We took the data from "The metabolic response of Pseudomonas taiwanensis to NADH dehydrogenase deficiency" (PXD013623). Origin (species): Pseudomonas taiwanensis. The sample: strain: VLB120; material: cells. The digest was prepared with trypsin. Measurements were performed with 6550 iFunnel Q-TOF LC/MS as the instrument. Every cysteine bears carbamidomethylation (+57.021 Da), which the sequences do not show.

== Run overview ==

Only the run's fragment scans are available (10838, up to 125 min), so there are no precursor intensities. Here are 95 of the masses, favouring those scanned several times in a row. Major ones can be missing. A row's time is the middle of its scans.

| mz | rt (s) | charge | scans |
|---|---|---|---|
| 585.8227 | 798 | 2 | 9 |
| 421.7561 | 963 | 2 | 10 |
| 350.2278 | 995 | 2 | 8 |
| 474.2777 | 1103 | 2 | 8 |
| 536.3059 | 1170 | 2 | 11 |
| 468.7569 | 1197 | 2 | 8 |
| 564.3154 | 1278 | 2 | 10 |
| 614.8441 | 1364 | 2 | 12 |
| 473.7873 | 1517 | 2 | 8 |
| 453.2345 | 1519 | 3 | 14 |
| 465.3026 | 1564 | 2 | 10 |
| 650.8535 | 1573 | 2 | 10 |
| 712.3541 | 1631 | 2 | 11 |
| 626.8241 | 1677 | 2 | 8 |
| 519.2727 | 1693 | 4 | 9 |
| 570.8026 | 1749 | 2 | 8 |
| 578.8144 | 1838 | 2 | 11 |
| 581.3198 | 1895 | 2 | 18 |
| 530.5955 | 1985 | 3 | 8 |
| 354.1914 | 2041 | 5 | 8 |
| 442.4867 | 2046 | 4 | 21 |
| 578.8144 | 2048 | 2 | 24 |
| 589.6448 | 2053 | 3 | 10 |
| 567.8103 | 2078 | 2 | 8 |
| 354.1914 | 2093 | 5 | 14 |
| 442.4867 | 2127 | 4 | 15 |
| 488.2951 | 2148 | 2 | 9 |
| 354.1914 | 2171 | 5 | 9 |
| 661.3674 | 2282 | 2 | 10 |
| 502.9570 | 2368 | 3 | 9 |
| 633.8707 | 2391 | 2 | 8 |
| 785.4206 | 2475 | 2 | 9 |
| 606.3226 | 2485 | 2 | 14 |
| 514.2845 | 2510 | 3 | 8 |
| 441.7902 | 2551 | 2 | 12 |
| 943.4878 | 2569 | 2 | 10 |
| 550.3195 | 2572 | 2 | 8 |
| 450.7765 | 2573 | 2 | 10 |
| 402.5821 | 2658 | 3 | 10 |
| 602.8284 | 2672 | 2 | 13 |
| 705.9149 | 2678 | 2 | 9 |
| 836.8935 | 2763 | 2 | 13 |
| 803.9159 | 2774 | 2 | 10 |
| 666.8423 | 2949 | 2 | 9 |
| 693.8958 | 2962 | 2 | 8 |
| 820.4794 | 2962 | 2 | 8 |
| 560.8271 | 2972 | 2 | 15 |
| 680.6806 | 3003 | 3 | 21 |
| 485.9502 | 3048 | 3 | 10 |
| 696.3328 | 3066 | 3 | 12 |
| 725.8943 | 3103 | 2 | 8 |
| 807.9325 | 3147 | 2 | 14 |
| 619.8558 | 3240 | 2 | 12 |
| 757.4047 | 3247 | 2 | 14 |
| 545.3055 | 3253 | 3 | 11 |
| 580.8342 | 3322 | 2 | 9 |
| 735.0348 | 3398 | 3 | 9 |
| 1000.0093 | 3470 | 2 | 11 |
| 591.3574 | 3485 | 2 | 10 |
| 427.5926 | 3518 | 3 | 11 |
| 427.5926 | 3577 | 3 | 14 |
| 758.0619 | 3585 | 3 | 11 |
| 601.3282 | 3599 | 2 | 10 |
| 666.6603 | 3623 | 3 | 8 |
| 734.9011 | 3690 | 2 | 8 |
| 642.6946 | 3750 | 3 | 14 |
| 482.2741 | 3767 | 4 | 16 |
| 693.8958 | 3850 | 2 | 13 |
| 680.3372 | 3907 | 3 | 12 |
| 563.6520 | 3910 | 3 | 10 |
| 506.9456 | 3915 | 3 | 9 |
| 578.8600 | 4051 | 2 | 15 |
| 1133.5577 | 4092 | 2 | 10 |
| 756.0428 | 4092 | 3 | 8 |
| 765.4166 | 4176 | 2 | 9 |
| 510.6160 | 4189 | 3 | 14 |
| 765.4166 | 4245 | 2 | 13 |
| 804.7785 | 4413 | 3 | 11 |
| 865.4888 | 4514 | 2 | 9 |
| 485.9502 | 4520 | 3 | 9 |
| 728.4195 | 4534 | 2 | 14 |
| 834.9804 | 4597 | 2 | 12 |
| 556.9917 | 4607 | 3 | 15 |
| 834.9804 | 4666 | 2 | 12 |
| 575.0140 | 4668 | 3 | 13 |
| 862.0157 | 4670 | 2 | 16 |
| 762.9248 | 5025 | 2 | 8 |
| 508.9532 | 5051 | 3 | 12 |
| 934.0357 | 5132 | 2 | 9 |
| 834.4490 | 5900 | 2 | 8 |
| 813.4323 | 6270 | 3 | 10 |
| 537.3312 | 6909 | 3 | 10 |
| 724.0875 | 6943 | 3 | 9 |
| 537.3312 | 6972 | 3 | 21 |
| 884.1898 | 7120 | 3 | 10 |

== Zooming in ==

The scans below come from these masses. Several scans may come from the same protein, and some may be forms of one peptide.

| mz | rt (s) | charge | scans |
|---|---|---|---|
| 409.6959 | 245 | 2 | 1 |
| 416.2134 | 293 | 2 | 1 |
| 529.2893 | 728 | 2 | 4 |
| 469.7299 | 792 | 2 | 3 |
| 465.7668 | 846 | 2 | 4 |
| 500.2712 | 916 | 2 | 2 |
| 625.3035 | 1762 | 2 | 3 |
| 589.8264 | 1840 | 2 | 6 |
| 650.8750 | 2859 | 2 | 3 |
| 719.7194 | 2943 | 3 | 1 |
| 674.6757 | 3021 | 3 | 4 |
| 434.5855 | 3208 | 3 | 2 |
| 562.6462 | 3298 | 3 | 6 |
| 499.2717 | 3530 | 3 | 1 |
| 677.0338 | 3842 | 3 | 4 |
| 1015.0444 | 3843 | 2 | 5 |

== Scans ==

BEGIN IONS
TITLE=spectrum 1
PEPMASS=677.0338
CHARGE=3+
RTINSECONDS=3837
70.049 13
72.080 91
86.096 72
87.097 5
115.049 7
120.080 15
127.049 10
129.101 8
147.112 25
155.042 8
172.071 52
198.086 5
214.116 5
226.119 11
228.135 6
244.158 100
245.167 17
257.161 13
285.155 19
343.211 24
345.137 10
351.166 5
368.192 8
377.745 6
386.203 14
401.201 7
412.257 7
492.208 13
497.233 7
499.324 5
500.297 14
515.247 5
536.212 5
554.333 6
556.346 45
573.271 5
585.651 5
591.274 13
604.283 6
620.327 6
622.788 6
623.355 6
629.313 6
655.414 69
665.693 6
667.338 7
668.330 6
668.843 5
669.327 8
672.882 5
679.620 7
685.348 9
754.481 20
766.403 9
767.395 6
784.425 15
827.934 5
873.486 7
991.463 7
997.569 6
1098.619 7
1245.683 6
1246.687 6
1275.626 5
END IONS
Fragment ions: y1+ at 147.112, y5+ at 499.324, y6+ at 556.346, y7+ at 655.414, y8+ at 754.481, y8++ at 377.745, y10+ at 997.569, y11+ at 1098.619, y12+ at 1245.683, y12++ at 623.355, y13++ at 672.882, b2+ at 172.071, b3+ at 285.155, b4+ at 386.203, b5+ at 515.247, b7+ at 685.348, b8+ at 784.425, b12+ at 1275.626, y1-H2O+ at 129.101, b2-NH3+ at 155.042, b4-H2O+ at 368.192, b5-H2O+ at 497.233, b7-H2O+ at 667.338, b7-NH3+ at 668.330, b8-H2O+ at 766.403, b8-NH3+ at 767.395, a3+ at 257.161, internal-GG at 115.049, internal-NI at 228.135, internal-ITEG at 401.201, internal-FTNE at 492.208, Imm-V at 72.080, Imm-L/I at 86.096, Imm-F at 120.080, y12+ 13C at 1246.687
Ranked matches:
1. GNITEGLVFTNEVVGGVVPK [99%]
Source protein: Elongation factor G (fusA, A0ABR6VEI6)

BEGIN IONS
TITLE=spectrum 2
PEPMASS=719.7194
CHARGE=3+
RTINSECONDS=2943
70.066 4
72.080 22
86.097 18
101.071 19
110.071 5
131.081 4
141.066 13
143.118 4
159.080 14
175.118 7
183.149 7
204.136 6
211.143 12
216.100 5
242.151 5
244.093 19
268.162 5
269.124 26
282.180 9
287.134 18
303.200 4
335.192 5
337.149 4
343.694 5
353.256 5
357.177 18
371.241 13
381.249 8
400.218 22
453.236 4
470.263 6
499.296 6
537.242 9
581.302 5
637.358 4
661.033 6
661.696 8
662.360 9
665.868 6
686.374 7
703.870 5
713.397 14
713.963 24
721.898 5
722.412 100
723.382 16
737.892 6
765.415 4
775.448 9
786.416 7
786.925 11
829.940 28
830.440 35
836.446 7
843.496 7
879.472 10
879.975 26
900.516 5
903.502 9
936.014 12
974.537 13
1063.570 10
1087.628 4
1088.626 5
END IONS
Fragment ions: y3+ at 335.192, y8+ at 836.446, y13++ at 686.374, y15++ at 786.416, y16++ at 829.940, y17++ at 879.472, y18++ at 936.014, b3+ at 287.134, b4+ at 400.218, b2-H2O+ at 141.066, b3-H2O+ at 269.124, a2+ at 131.081, internal-LGA at 242.151, internal-PLG at 268.162, Imm-P at 70.066, Imm-V at 72.080, Imm-L/I at 86.097, Imm-Q at 101.071, Imm-H at 110.071, y15++ 13C at 786.925, y16++ 13C at 830.440
Ranked matches:
1. GTQLVSVTGVHLEPLGAYSTK [90%]
Source protein: MetQ/NlpA family ABC transporter substrate-binding protein (HU747_10870, A0ABR6V6P2)

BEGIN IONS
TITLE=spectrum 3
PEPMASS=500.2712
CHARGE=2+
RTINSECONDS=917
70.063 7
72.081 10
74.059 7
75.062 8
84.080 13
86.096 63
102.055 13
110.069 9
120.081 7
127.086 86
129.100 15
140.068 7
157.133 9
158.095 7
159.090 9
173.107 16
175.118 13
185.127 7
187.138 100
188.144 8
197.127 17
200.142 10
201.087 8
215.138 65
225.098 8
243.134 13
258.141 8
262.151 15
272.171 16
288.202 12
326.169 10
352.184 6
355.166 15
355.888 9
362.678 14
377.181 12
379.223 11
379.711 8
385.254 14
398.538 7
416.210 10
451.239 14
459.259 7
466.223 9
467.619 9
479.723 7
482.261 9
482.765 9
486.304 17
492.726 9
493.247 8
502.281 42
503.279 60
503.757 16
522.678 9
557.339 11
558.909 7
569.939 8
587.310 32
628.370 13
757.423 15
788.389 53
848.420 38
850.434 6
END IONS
Fragment ions: y1+ at 175.118, y2+ at 272.171, y3+ at 385.254, y4+ at 486.304, y5+ at 557.339, y6+ at 628.370, y7+ at 757.423, b2+ at 243.134, y1-NH3+ at 158.095, a1+ at 102.055, a2+ at 215.138, Imm-P at 70.063, Imm-T at 74.059, Imm-L/I at 86.096
Ranked matches:
1. ELEAATIPR [99%]
Source protein: MetQ/NlpA family ABC transporter substrate-binding protein (HU747_10870, A0ABR6V6P2)

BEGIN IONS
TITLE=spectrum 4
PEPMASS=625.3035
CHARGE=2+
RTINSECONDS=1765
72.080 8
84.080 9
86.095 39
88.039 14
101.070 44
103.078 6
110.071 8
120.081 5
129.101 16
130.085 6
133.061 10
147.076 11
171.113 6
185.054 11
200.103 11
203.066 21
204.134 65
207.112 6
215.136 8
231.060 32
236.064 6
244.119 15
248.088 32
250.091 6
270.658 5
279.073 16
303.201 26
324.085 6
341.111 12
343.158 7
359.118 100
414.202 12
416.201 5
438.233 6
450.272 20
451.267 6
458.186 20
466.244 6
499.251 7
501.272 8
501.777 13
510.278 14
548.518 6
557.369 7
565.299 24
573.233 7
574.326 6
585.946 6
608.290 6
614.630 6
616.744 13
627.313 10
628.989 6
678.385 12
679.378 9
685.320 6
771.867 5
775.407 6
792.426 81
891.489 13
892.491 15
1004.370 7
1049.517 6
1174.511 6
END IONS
Fragment ions: y2+ at 204.134, y3+ at 303.201, y4+ at 450.272, y5+ at 565.299, y6+ at 678.385, y7+ at 792.426, y8+ at 891.489, y9++ at 510.278, b2+ at 231.060, b3+ at 359.118, b4+ at 458.186, b6+ at 685.320, y1-H2O+ at 129.101, y1-NH3+ at 130.085, y7-NH3+ at 775.407, y9-H2O++ at 501.272, b3-H2O+ at 341.111, a1+ at 88.039, a2+ at 203.066, internal-DQV at 343.158, Imm-V at 72.080, Imm-K-NH3 at 84.080, Imm-L/I at 86.095, Imm-Q at 101.070, Imm-F at 120.081
Ranked matches:
1. DDQVNIDFVGK [99%]
Source protein: Trigger factor (tig, A0A7L9GAA9)

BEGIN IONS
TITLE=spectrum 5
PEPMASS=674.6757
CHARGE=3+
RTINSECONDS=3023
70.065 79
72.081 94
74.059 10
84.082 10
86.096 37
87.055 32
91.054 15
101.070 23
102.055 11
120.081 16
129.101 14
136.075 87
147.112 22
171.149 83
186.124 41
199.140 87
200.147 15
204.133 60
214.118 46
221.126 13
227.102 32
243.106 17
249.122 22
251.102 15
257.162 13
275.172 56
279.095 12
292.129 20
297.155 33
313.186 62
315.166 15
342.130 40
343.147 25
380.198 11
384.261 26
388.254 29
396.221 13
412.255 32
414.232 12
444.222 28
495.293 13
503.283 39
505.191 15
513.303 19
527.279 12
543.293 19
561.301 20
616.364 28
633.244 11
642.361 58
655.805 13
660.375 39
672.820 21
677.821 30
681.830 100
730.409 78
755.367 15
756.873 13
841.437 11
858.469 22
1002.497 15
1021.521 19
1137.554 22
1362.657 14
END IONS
Fragment ions: y1+ at 147.112, y1++ at 74.059, y2+ at 204.133, y3+ at 275.172, y4+ at 388.254, y5+ at 503.283, y6+ at 616.364, y7+ at 730.409, y8+ at 858.469, y9+ at 1021.521, y12+ at 1362.657, y12++ at 681.830, y13++ at 755.367, b3+ at 313.186, b4+ at 412.255, b5+ at 513.303, b6+ at 660.375, y1-H2O+ at 129.101, y2-H2O+ at 186.124, y3-H2O+ at 257.162, y8-NH3+ at 841.437, y12-H2O++ at 672.820, b5-H2O+ at 495.293, b6-H2O+ at 642.361, a2+ at 171.149, a4+ at 384.261, internal-VN at 214.118, internal-TF-CO at 221.126, internal-PE at 227.102, internal-TF at 249.122, internal-DY-CO at 251.102, internal-DY at 279.095, internal-YQ at 292.129, internal-NVT-H2O at 297.155, internal-NVT at 315.166, internal-PED at 342.130, internal-VNVT at 414.232, internal-PEDY at 505.191, Imm-P at 70.065, Imm-V at 72.081, Imm-K-NH3 at 84.082, Imm-L/I at 86.096, Imm-N at 87.055, Imm-Q at 101.070, Imm-E at 102.055, Imm-F at 120.081, Imm-Y at 136.075
Ranked matches:
1. VVNVTFPEDYQNLDLAGK [99%]
Source protein: Trigger factor (tig, A0A7L9GAA9)

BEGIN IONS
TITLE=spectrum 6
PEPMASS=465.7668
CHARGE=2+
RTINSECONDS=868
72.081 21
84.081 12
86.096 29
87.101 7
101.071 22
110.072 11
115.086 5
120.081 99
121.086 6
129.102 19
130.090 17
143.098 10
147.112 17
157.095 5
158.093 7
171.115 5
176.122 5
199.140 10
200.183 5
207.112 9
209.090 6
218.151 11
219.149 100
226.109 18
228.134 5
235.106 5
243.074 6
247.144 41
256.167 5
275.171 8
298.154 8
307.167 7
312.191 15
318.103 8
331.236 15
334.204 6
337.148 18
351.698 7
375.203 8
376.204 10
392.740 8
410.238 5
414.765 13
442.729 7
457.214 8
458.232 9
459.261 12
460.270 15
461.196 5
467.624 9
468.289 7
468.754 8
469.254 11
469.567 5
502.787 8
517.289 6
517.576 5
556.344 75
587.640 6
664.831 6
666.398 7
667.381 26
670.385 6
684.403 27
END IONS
Fragment ions: y1+ at 147.112, y2+ at 218.151, y3+ at 331.236, y5+ at 556.344, y6+ at 684.403, b2+ at 247.144, b3+ at 375.203, y1-H2O+ at 129.102, y6-NH3+ at 667.381, a2+ at 219.149, internal-VQ at 228.134, internal-PQLA at 410.238, Imm-V at 72.081, Imm-K-NH3 at 84.081, Imm-L/I at 86.096, Imm-Q at 101.071, Imm-F at 120.081, Imm-F 13C at 121.086
Ranked matches:
1. FVQPQLAK [90%]
Source protein: MetQ/NlpA family ABC transporter substrate-binding protein (HU747_10870, A0ABR6V6P2)

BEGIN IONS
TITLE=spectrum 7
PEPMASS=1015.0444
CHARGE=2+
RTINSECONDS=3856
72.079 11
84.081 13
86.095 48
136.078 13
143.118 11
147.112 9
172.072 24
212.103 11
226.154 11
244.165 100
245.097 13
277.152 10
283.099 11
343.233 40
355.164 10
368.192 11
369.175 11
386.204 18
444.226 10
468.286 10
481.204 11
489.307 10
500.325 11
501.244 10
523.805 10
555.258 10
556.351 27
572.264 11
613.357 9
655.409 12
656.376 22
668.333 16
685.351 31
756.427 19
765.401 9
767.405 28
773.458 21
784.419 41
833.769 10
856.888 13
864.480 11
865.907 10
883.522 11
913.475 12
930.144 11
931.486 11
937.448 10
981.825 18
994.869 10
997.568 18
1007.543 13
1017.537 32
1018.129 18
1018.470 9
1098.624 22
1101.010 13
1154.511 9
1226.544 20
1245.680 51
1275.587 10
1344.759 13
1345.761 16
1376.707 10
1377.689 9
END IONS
The same neutral mass as scan 1, in a different charge state and at about the same time. The peaks in common include scan 1's b7+, b8+, y1+, y6+, y7+, y10+, y11+ and y12+.
Fragment ions: y1+ at 147.112, y2+ at 244.165, y3+ at 343.233, y6+ at 556.351, y7+ at 655.409, y9+ at 883.522, y10+ at 997.568, y11+ at 1098.624, y12+ at 1245.680, y13+ at 1344.759, b2+ at 172.072, b4+ at 386.204, b6+ at 572.264, b7+ at 685.351, b8+ at 784.419, b9+ at 931.486, y2-H2O+ at 226.154, b4-H2O+ at 368.192, b4-NH3+ at 369.175, b7-NH3+ at 668.333, b9-H2O+ at 913.475, a8+ at 756.427, Imm-V at 72.079, Imm-K-NH3 at 84.081, Imm-L/I at 86.095, y13+ 13C at 1345.761
Ranked matches:
1. GNITEGLVFTNEVVGGVVPK [99%]
Source protein: Elongation factor G (fusA, A0ABR6VEI6)

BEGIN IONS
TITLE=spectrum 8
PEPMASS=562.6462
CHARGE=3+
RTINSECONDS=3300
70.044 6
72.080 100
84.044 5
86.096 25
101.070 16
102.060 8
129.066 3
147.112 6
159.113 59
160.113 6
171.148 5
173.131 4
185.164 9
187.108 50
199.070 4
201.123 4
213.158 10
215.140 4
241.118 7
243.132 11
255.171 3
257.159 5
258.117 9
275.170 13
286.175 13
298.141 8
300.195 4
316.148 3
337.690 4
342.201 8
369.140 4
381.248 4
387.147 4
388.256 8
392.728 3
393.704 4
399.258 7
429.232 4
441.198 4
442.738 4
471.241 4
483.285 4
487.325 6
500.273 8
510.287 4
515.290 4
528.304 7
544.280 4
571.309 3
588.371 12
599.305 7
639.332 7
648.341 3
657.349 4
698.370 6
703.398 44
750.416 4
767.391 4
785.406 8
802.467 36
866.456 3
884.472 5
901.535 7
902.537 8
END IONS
Fragment ions: y1+ at 147.112, y2+ at 275.170, y3+ at 388.256, y4+ at 487.325, y5+ at 588.371, y6+ at 703.398, y7+ at 802.467, y8+ at 901.535, y13++ at 750.416, b2+ at 187.108, b3+ at 286.175, b4+ at 399.258, b5+ at 528.304, b6+ at 657.349, b7+ at 785.406, b8+ at 884.472, y2-H2O+ at 257.159, y7-H2O++ at 392.728, y10-NH3++ at 571.309, b4-H2O+ at 381.248, b5-H2O+ at 510.287, b6-H2O+ at 639.332, b7-H2O+ at 767.391, b8-H2O+ at 866.456, a2+ at 159.113, internal-VL-CO at 185.164, internal-TV at 201.123, internal-VL at 213.158, internal-LE-CO at 215.140, internal-LE at 243.132, internal-VDT-H2O at 298.141, internal-VDT at 316.148, internal-VLE at 342.201, internal-DTVL at 429.232, internal-VLEE at 471.241, Imm-V at 72.080, Imm-E-H2O at 84.044, Imm-L/I at 86.096, Imm-Q at 101.070, y8+ 13C at 902.537
Ranked matches:
1. SVVLEEQVVDTVLQK [99%]
Source protein: Trigger factor (tig, A0A7L9GAA9)

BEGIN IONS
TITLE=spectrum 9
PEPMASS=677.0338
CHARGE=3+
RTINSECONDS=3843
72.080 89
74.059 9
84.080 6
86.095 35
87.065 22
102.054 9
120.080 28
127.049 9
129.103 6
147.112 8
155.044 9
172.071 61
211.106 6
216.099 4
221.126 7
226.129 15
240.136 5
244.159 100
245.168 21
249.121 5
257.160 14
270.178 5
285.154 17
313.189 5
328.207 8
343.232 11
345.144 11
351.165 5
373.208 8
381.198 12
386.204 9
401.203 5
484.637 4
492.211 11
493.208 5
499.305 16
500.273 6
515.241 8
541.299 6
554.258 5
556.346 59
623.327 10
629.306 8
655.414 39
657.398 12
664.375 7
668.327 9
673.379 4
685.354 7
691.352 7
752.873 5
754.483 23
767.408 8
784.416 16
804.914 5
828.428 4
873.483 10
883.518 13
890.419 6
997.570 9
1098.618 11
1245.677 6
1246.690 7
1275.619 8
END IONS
The same precursor as scan 1 and at about the same time. Recurring here: that scan's b12+, y1+, y6+, y7+, y8+, y10+, y11+ and y12+.
Fragment ions: y1+ at 147.112, y1++ at 74.059, y3+ at 343.232, y6+ at 556.346, y7+ at 655.414, y7++ at 328.207, y8+ at 754.483, y9+ at 883.518, y10+ at 997.570, y11+ at 1098.618, y12+ at 1245.677, b2+ at 172.071, b3+ at 285.154, b4+ at 386.204, b5+ at 515.241, b7+ at 685.354, b8+ at 784.416, b12+ at 1275.619, y1-H2O+ at 129.103, y11-NH3++ at 541.299, y13-NH3++ at 664.375, b2-NH3+ at 155.044, b6-H2O+ at 554.258, b7-NH3+ at 668.327, b8-NH3+ at 767.408, a3+ at 257.160, internal-TN at 216.099, internal-FT-CO at 221.126, internal-FT at 249.121, internal-GLV at 270.178, internal-ITEG at 401.203, Imm-V at 72.080, Imm-K-NH3 at 84.080, Imm-L/I at 86.095, Imm-E at 102.054, Imm-F at 120.080, y12+ 13C at 1246.690
Ranked matches:
1. GNITEGLVFTNEVVGGVVPK [99%]
Source protein: Elongation factor G (fusA, A0ABR6VEI6)

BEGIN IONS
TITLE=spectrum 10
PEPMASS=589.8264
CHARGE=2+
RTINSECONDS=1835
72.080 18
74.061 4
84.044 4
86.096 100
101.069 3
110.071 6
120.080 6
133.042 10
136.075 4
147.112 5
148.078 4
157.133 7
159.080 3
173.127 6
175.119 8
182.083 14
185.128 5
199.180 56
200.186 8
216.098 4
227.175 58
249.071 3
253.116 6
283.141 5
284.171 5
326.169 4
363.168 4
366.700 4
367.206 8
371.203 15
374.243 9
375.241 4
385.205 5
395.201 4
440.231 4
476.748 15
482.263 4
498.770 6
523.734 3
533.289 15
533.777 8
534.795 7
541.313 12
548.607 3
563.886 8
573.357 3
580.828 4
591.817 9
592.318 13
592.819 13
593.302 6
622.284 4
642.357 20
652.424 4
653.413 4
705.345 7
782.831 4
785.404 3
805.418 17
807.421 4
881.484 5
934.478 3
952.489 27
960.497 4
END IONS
Fragment ions: y1+ at 147.112, y2+ at 284.171, y3+ at 371.203, y5+ at 541.313, y6+ at 642.357, y7+ at 805.418, y8+ at 952.489, y8++ at 476.748, y9++ at 533.289, b2+ at 227.175, b3+ at 374.243, y8-H2O+ at 934.478, a2+ at 199.180, precursor-H2O++ at 580.828, internal-GLSH at 395.201, Imm-T at 74.061, Imm-L/I at 86.096, Imm-H at 110.071, Imm-F at 120.080, Imm-Y at 136.075
Ranked matches:
1. ILFYTGLSHK [99%]
Source protein: Elongation factor G (fusA, A0ABR6VEI6)

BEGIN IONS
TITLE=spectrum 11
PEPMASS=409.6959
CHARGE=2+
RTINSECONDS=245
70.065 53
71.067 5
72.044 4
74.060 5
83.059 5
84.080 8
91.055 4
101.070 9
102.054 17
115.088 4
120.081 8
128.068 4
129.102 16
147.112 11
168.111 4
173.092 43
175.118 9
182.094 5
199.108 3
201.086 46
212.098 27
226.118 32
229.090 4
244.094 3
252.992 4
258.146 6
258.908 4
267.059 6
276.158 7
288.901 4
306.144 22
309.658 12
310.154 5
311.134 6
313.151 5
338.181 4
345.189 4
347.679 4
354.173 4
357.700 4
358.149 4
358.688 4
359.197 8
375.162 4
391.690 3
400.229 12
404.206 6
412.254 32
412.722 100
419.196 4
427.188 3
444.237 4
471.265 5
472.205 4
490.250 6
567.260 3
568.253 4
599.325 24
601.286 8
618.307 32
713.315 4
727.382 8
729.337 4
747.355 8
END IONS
Fragment ions: y1+ at 147.112, y2+ at 276.158, y4+ at 490.250, y5+ at 618.307, y5++ at 309.658, y6+ at 747.355, b2+ at 201.086, y1-H2O+ at 129.102, y2-H2O+ at 258.146, y5-NH3+ at 601.286, y6-H2O+ at 729.337, b3-H2O+ at 311.134, a2+ at 173.092, internal-EQDV at 472.205, Imm-K-NH3 at 84.080, Imm-Q at 101.070, Imm-E at 102.054
Ranked matches:
1. AEQDVEK [99%]
Source protein: Protein GrpE (grpE, A0A7L9GLD7)

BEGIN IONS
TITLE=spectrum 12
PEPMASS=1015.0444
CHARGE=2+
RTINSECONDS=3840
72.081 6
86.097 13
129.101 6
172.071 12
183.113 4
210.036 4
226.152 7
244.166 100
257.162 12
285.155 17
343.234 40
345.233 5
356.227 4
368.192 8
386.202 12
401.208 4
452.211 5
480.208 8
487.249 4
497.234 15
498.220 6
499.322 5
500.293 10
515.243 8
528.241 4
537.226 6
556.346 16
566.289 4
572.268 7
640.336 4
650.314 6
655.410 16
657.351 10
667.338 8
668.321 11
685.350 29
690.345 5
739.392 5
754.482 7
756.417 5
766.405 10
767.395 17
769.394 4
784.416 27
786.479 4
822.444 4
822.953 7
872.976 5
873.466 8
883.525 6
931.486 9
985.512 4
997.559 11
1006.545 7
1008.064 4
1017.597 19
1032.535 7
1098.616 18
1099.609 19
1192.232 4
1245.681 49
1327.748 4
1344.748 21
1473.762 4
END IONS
The same precursor as scan 7 and at about the same time. Recurring here: scan 7's y3+, y6+, y7+, y9+, y10+, y11+, y12+ and y13+.
Fragment ions: y2+ at 244.166, y3+ at 343.234, y5+ at 499.322, y6+ at 556.346, y7+ at 655.410, y8+ at 754.482, y9+ at 883.525, y10+ at 997.559, y11+ at 1098.616, y12+ at 1245.681, y13+ at 1344.748, y16++ at 822.444, y17++ at 872.976, b2+ at 172.071, b3+ at 285.155, b4+ at 386.202, b5+ at 515.243, b6+ at 572.268, b7+ at 685.350, b8+ at 784.416, b9+ at 931.486, b10+ at 1032.535, b14+ at 1473.762, y1-H2O+ at 129.101, y2-H2O+ at 226.152, b4-H2O+ at 368.192, b5-H2O+ at 497.234, b5-NH3+ at 498.220, b7-H2O+ at 667.338, b7-NH3+ at 668.321, b8-H2O+ at 766.405, b8-NH3+ at 767.395, a3+ at 257.162, a5+ at 487.249, precursor-NH3++ at 1006.545, Imm-V at 72.081, Imm-L/I at 86.097, y16++ 13C at 822.953
Ranked matches:
1. GNITEGLVFTNEVVGGVVPK [99%]
Source protein: Elongation factor G (fusA, A0ABR6VEI6)

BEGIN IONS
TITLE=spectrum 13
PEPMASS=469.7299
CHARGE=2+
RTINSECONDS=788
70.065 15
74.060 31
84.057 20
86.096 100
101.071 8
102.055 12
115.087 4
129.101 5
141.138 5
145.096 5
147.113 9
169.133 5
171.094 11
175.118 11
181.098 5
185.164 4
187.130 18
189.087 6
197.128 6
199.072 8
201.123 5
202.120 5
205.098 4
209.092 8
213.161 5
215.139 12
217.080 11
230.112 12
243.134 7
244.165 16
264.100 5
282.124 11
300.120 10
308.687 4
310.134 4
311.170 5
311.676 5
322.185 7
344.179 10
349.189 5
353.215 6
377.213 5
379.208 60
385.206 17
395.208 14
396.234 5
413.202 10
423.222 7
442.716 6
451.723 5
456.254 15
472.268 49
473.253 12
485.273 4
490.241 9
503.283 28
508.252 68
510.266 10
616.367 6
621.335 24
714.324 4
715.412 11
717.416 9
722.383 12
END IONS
Fragment ions: y1+ at 175.118, y2+ at 322.185, y3+ at 379.208, y4+ at 508.252, y5+ at 621.335, y5++ at 311.170, y6+ at 722.383, b2+ at 217.080, y4-H2O+ at 490.241, b2-H2O+ at 199.072, b3-H2O+ at 300.120, b4-H2O+ at 413.202, a1+ at 102.055, a2+ at 189.087, internal-TL-H2O at 197.128, internal-GF at 205.098, internal-TL at 215.139, internal-LE at 243.134, internal-TLE at 344.179, Imm-T at 74.060, Imm-L/I at 86.096
Ranked matches:
1. ESTLEGFR [99%]
Source protein: Trigger factor (tig, A0A7L9GAA9)

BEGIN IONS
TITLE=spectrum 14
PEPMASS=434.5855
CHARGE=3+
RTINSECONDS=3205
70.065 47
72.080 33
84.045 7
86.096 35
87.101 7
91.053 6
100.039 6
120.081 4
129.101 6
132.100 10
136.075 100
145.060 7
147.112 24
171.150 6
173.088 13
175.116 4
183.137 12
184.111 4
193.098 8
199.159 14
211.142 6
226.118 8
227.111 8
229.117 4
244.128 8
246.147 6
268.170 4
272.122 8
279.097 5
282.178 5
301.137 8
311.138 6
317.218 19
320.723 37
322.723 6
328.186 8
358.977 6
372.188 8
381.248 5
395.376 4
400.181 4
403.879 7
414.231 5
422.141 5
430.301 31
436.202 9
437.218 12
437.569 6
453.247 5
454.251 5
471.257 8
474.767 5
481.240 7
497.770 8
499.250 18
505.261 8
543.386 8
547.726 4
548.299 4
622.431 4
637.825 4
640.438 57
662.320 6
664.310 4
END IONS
Fragment ions: y1+ at 147.112, y3+ at 317.218, y4+ at 430.301, y5+ at 543.386, y6+ at 640.438, y6++ at 320.723, b3+ at 272.122, b6+ at 499.250, y1-H2O+ at 129.101, b6-H2O+ at 481.240, a2+ at 145.060, a3+ at 244.128, a6+ at 471.257, internal-PL at 211.142, internal-PLIG at 381.248, Imm-P at 70.065, Imm-V at 72.080, Imm-L/I at 86.096, Imm-Y at 136.075, Imm-L/I 13C at 87.101
Ranked matches:
1. N(deam)GVVAGYPLIGLK [98%]
Source protein: Elongation factor G (fusA, A0ABR6VEI6)

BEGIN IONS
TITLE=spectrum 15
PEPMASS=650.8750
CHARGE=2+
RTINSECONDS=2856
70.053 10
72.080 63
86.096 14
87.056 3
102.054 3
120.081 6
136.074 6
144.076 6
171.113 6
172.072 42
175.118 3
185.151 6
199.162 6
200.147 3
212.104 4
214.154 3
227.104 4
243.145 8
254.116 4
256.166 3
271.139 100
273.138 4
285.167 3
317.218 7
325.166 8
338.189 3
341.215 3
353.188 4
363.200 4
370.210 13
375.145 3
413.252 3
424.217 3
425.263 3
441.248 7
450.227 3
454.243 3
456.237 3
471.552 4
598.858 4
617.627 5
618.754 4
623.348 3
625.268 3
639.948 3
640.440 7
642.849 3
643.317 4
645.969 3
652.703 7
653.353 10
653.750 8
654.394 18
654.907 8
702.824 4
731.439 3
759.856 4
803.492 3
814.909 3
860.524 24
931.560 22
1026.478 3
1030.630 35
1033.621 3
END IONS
Fragment ions: y3+ at 317.218, y6+ at 640.440, y7+ at 803.492, y8+ at 860.524, y9+ at 931.560, y10+ at 1030.630, b2+ at 172.072, b3+ at 271.139, b4+ at 370.210, b5+ at 441.248, b3-NH3+ at 254.116, b4-NH3+ at 353.188, b5-NH3+ at 424.217, b7-H2O+ at 643.317, a1+ at 87.056, a2+ at 144.076, a3+ at 243.145, a5+ at 413.252, internal-VA at 171.113, internal-GVV at 256.166, Imm-V at 72.080, Imm-L/I at 86.096, Imm-Y at 136.074
Ranked matches:
1. NGVVAGYPLIGLK [90%]
Source protein: Elongation factor G (fusA, A0ABR6VEI6)

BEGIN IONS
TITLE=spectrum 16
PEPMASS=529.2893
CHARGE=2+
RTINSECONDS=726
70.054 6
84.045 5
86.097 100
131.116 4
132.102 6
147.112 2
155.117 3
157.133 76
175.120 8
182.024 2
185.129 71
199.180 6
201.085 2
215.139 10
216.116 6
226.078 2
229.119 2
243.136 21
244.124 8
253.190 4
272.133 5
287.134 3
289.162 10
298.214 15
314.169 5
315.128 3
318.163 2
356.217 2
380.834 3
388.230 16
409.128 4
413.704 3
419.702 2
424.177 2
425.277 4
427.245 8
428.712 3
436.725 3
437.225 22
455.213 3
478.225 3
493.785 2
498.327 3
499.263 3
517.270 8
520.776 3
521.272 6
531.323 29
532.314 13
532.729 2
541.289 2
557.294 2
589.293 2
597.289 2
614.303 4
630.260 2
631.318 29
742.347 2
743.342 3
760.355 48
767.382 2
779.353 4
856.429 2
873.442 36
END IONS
Fragment ions: y1+ at 175.120, y2+ at 289.162, y3+ at 388.230, y4+ at 517.270, y5+ at 631.318, y6+ at 760.355, y7+ at 873.442, y7++ at 437.225, b2+ at 185.129, b3+ at 298.214, b5+ at 541.289, y2-NH3+ at 272.133, y4-H2O+ at 499.263, y6-H2O+ at 742.347, y6-NH3+ at 743.342, y7-NH3+ at 856.429, y7-NH3++ at 428.712, a2+ at 157.133, precursor-NH3++ at 520.776, internal-LE-CO at 215.139, internal-EV at 229.119, internal-LE at 243.136, internal-LLE at 356.217, Imm-E-H2O at 84.045, Imm-L/I at 86.097
Ranked matches:
1. ALLENEVNR [90%]
Source protein: Trigger factor (tig, A0A7L9GAA9)

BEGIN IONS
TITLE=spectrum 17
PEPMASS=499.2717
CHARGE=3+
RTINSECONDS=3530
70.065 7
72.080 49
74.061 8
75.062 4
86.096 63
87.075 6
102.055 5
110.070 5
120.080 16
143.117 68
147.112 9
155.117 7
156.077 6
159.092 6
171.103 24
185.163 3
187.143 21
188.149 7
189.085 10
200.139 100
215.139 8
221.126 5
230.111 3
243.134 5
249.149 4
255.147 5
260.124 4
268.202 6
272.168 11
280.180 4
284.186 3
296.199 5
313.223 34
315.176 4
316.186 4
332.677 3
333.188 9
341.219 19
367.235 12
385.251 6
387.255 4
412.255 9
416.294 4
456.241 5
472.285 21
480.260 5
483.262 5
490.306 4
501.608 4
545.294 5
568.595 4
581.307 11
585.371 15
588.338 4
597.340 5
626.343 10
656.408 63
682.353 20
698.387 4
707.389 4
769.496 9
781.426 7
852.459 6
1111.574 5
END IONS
Fragment ions: y1+ at 147.112, y1++ at 74.061, y2+ at 333.188, y3+ at 480.260, y4+ at 581.307, y5+ at 682.353, y6+ at 781.426, y7+ at 852.459, y10+ at 1111.574, y5-H2O++ at 332.677, b4-H2O+ at 367.235, b7-H2O+ at 626.343, a2+ at 143.117, internal-SAA at 230.111, internal-TSA at 260.124, internal-TIT at 316.186, Imm-V at 72.080, Imm-L/I at 86.096, Imm-F at 120.080, Imm-W at 159.092
Ranked matches:
1. GITITSAAVTTFWK [99%]
Source protein: Elongation factor G (fusA, A0ABR6VEI6)

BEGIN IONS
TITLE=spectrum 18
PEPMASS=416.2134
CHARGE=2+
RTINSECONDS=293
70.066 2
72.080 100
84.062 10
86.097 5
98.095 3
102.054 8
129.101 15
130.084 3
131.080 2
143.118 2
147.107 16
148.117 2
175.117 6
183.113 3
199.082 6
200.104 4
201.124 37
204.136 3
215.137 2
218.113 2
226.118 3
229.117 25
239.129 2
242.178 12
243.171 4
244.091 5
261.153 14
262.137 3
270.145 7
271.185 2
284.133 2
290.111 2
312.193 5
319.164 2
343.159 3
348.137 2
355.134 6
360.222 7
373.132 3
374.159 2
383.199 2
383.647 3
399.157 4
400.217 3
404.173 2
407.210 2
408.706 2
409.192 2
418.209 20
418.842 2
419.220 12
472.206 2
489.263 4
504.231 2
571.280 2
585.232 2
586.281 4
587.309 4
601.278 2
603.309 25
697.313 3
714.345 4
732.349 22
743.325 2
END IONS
Fragment ions: y2+ at 261.153, y3+ at 360.222, y4+ at 489.263, y5+ at 603.309, y6+ at 732.349, b2+ at 229.117, b3+ at 343.159, b4+ at 472.206, b5+ at 571.280, y1-H2O+ at 129.101, y1-NH3+ at 130.084, y5-NH3+ at 586.281, y6-H2O+ at 714.345, a2+ at 201.124, precursor-H2O++ at 407.210, internal-EN at 244.091, internal-ENE at 373.132, Imm-V at 72.080, Imm-E at 102.054
Ranked matches:
1. VENEVNK [99%]
Source protein: Trigger factor (tig, A0A7L9GAA9)

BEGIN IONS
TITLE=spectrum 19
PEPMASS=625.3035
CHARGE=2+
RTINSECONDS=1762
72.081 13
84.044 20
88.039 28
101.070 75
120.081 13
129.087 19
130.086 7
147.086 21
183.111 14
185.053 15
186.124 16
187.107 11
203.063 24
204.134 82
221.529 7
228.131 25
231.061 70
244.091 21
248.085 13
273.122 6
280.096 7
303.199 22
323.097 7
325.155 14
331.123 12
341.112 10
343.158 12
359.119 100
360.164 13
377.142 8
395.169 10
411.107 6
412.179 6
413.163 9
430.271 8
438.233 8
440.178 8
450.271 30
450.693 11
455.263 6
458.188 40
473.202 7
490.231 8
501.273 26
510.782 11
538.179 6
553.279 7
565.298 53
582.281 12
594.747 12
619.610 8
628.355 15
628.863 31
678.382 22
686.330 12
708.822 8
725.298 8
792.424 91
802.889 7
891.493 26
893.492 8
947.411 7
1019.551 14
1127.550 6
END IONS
Same precursor as scan 4 and at about the same time. Shared peaks include scan 4's b4+, y2+, y3+, y4+, y5+, y6+, y7+ and y8+.
Fragment ions: y2+ at 204.134, y3+ at 303.199, y4+ at 450.271, y5+ at 565.298, y6+ at 678.382, y7+ at 792.424, y8+ at 891.493, y9+ at 1019.551, b2+ at 231.061, b3+ at 359.119, b4+ at 458.188, b8+ at 947.411, y1-NH3+ at 130.086, y2-H2O+ at 186.124, y2-NH3+ at 187.107, y9-H2O++ at 501.273, b3-H2O+ at 341.112, b4-H2O+ at 440.178, a1+ at 88.039, a3+ at 331.123, internal-DQ at 244.091, internal-DQV at 343.158, internal-QVNI at 455.263, internal-NIDF at 490.231, Imm-V at 72.081, Imm-Q-NH3 at 84.044, Imm-Q at 101.070, Imm-F at 120.081
Ranked matches:
1. DDQVNIDFVGK [99%]
Source protein: Trigger factor (tig, A0A7L9GAA9)

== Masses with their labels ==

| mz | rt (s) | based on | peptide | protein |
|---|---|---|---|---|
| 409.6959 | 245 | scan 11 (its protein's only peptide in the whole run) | AEQDVEK | grpE (rests on one peptide) |
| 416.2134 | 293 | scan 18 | VENEVNK | tig |
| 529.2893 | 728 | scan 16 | ALLENEVNR | tig |
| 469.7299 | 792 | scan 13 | ESTLEGFR | tig |
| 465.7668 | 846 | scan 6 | FVQPQLAK | MetQ/NlpA family ABC transporter substrate-binding protein (A0ABR6V6P2) |
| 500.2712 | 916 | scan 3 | ELEAATIPR | MetQ/NlpA family ABC transporter substrate-binding protein (A0ABR6V6P2) |
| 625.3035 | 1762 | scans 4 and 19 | DDQVNIDFVGK | tig |
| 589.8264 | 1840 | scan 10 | ILFYTGLSHK | fusA |
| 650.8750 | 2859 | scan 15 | NGVVAGYPLIGLK | fusA |
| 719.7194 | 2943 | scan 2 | GTQLVSVTGVHLEPLGAYSTK | MetQ/NlpA family ABC transporter substrate-binding protein (A0ABR6V6P2) |
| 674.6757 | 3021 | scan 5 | VVNVTFPEDYQNLDLAGK | tig |
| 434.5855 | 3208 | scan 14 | N(deam)GVVAGYPLIGLK | fusA |
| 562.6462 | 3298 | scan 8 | SVVLEEQVVDTVLQK | tig |
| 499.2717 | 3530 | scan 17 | GITITSAAVTTFWK | fusA |
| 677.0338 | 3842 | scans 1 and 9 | GNITEGLVFTNEVVGGVVPK | fusA |
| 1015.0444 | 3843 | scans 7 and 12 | GNITEGLVFTNEVVGGVVPK | fusA |

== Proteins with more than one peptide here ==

- Scans 1, 7, 9, 10, 12, 14, 15 and 17: 4 peptides of Elongation factor G (fusA, A0ABR6VEI6). These scans cover residues 30-39, 60-73, 539-558 and 574-586 of its 714 residues.
- Scans 2, 3 and 6: 3 peptides of MetQ/NlpA family ABC transporter substrate-binding protein (HU747_10870, A0ABR6V6P2). These scans cover residues 36-43, 87-107 and 168-176 of its 256 residues.
- Scans 4, 5, 8, 13, 16, 18 and 19: 6 peptides of Trigger factor (tig, A0A7L9GAA9). These scans cover residues 24-30, 161-171, 212-229, 260-267, 305-313 and 399-413 of its 437 residues.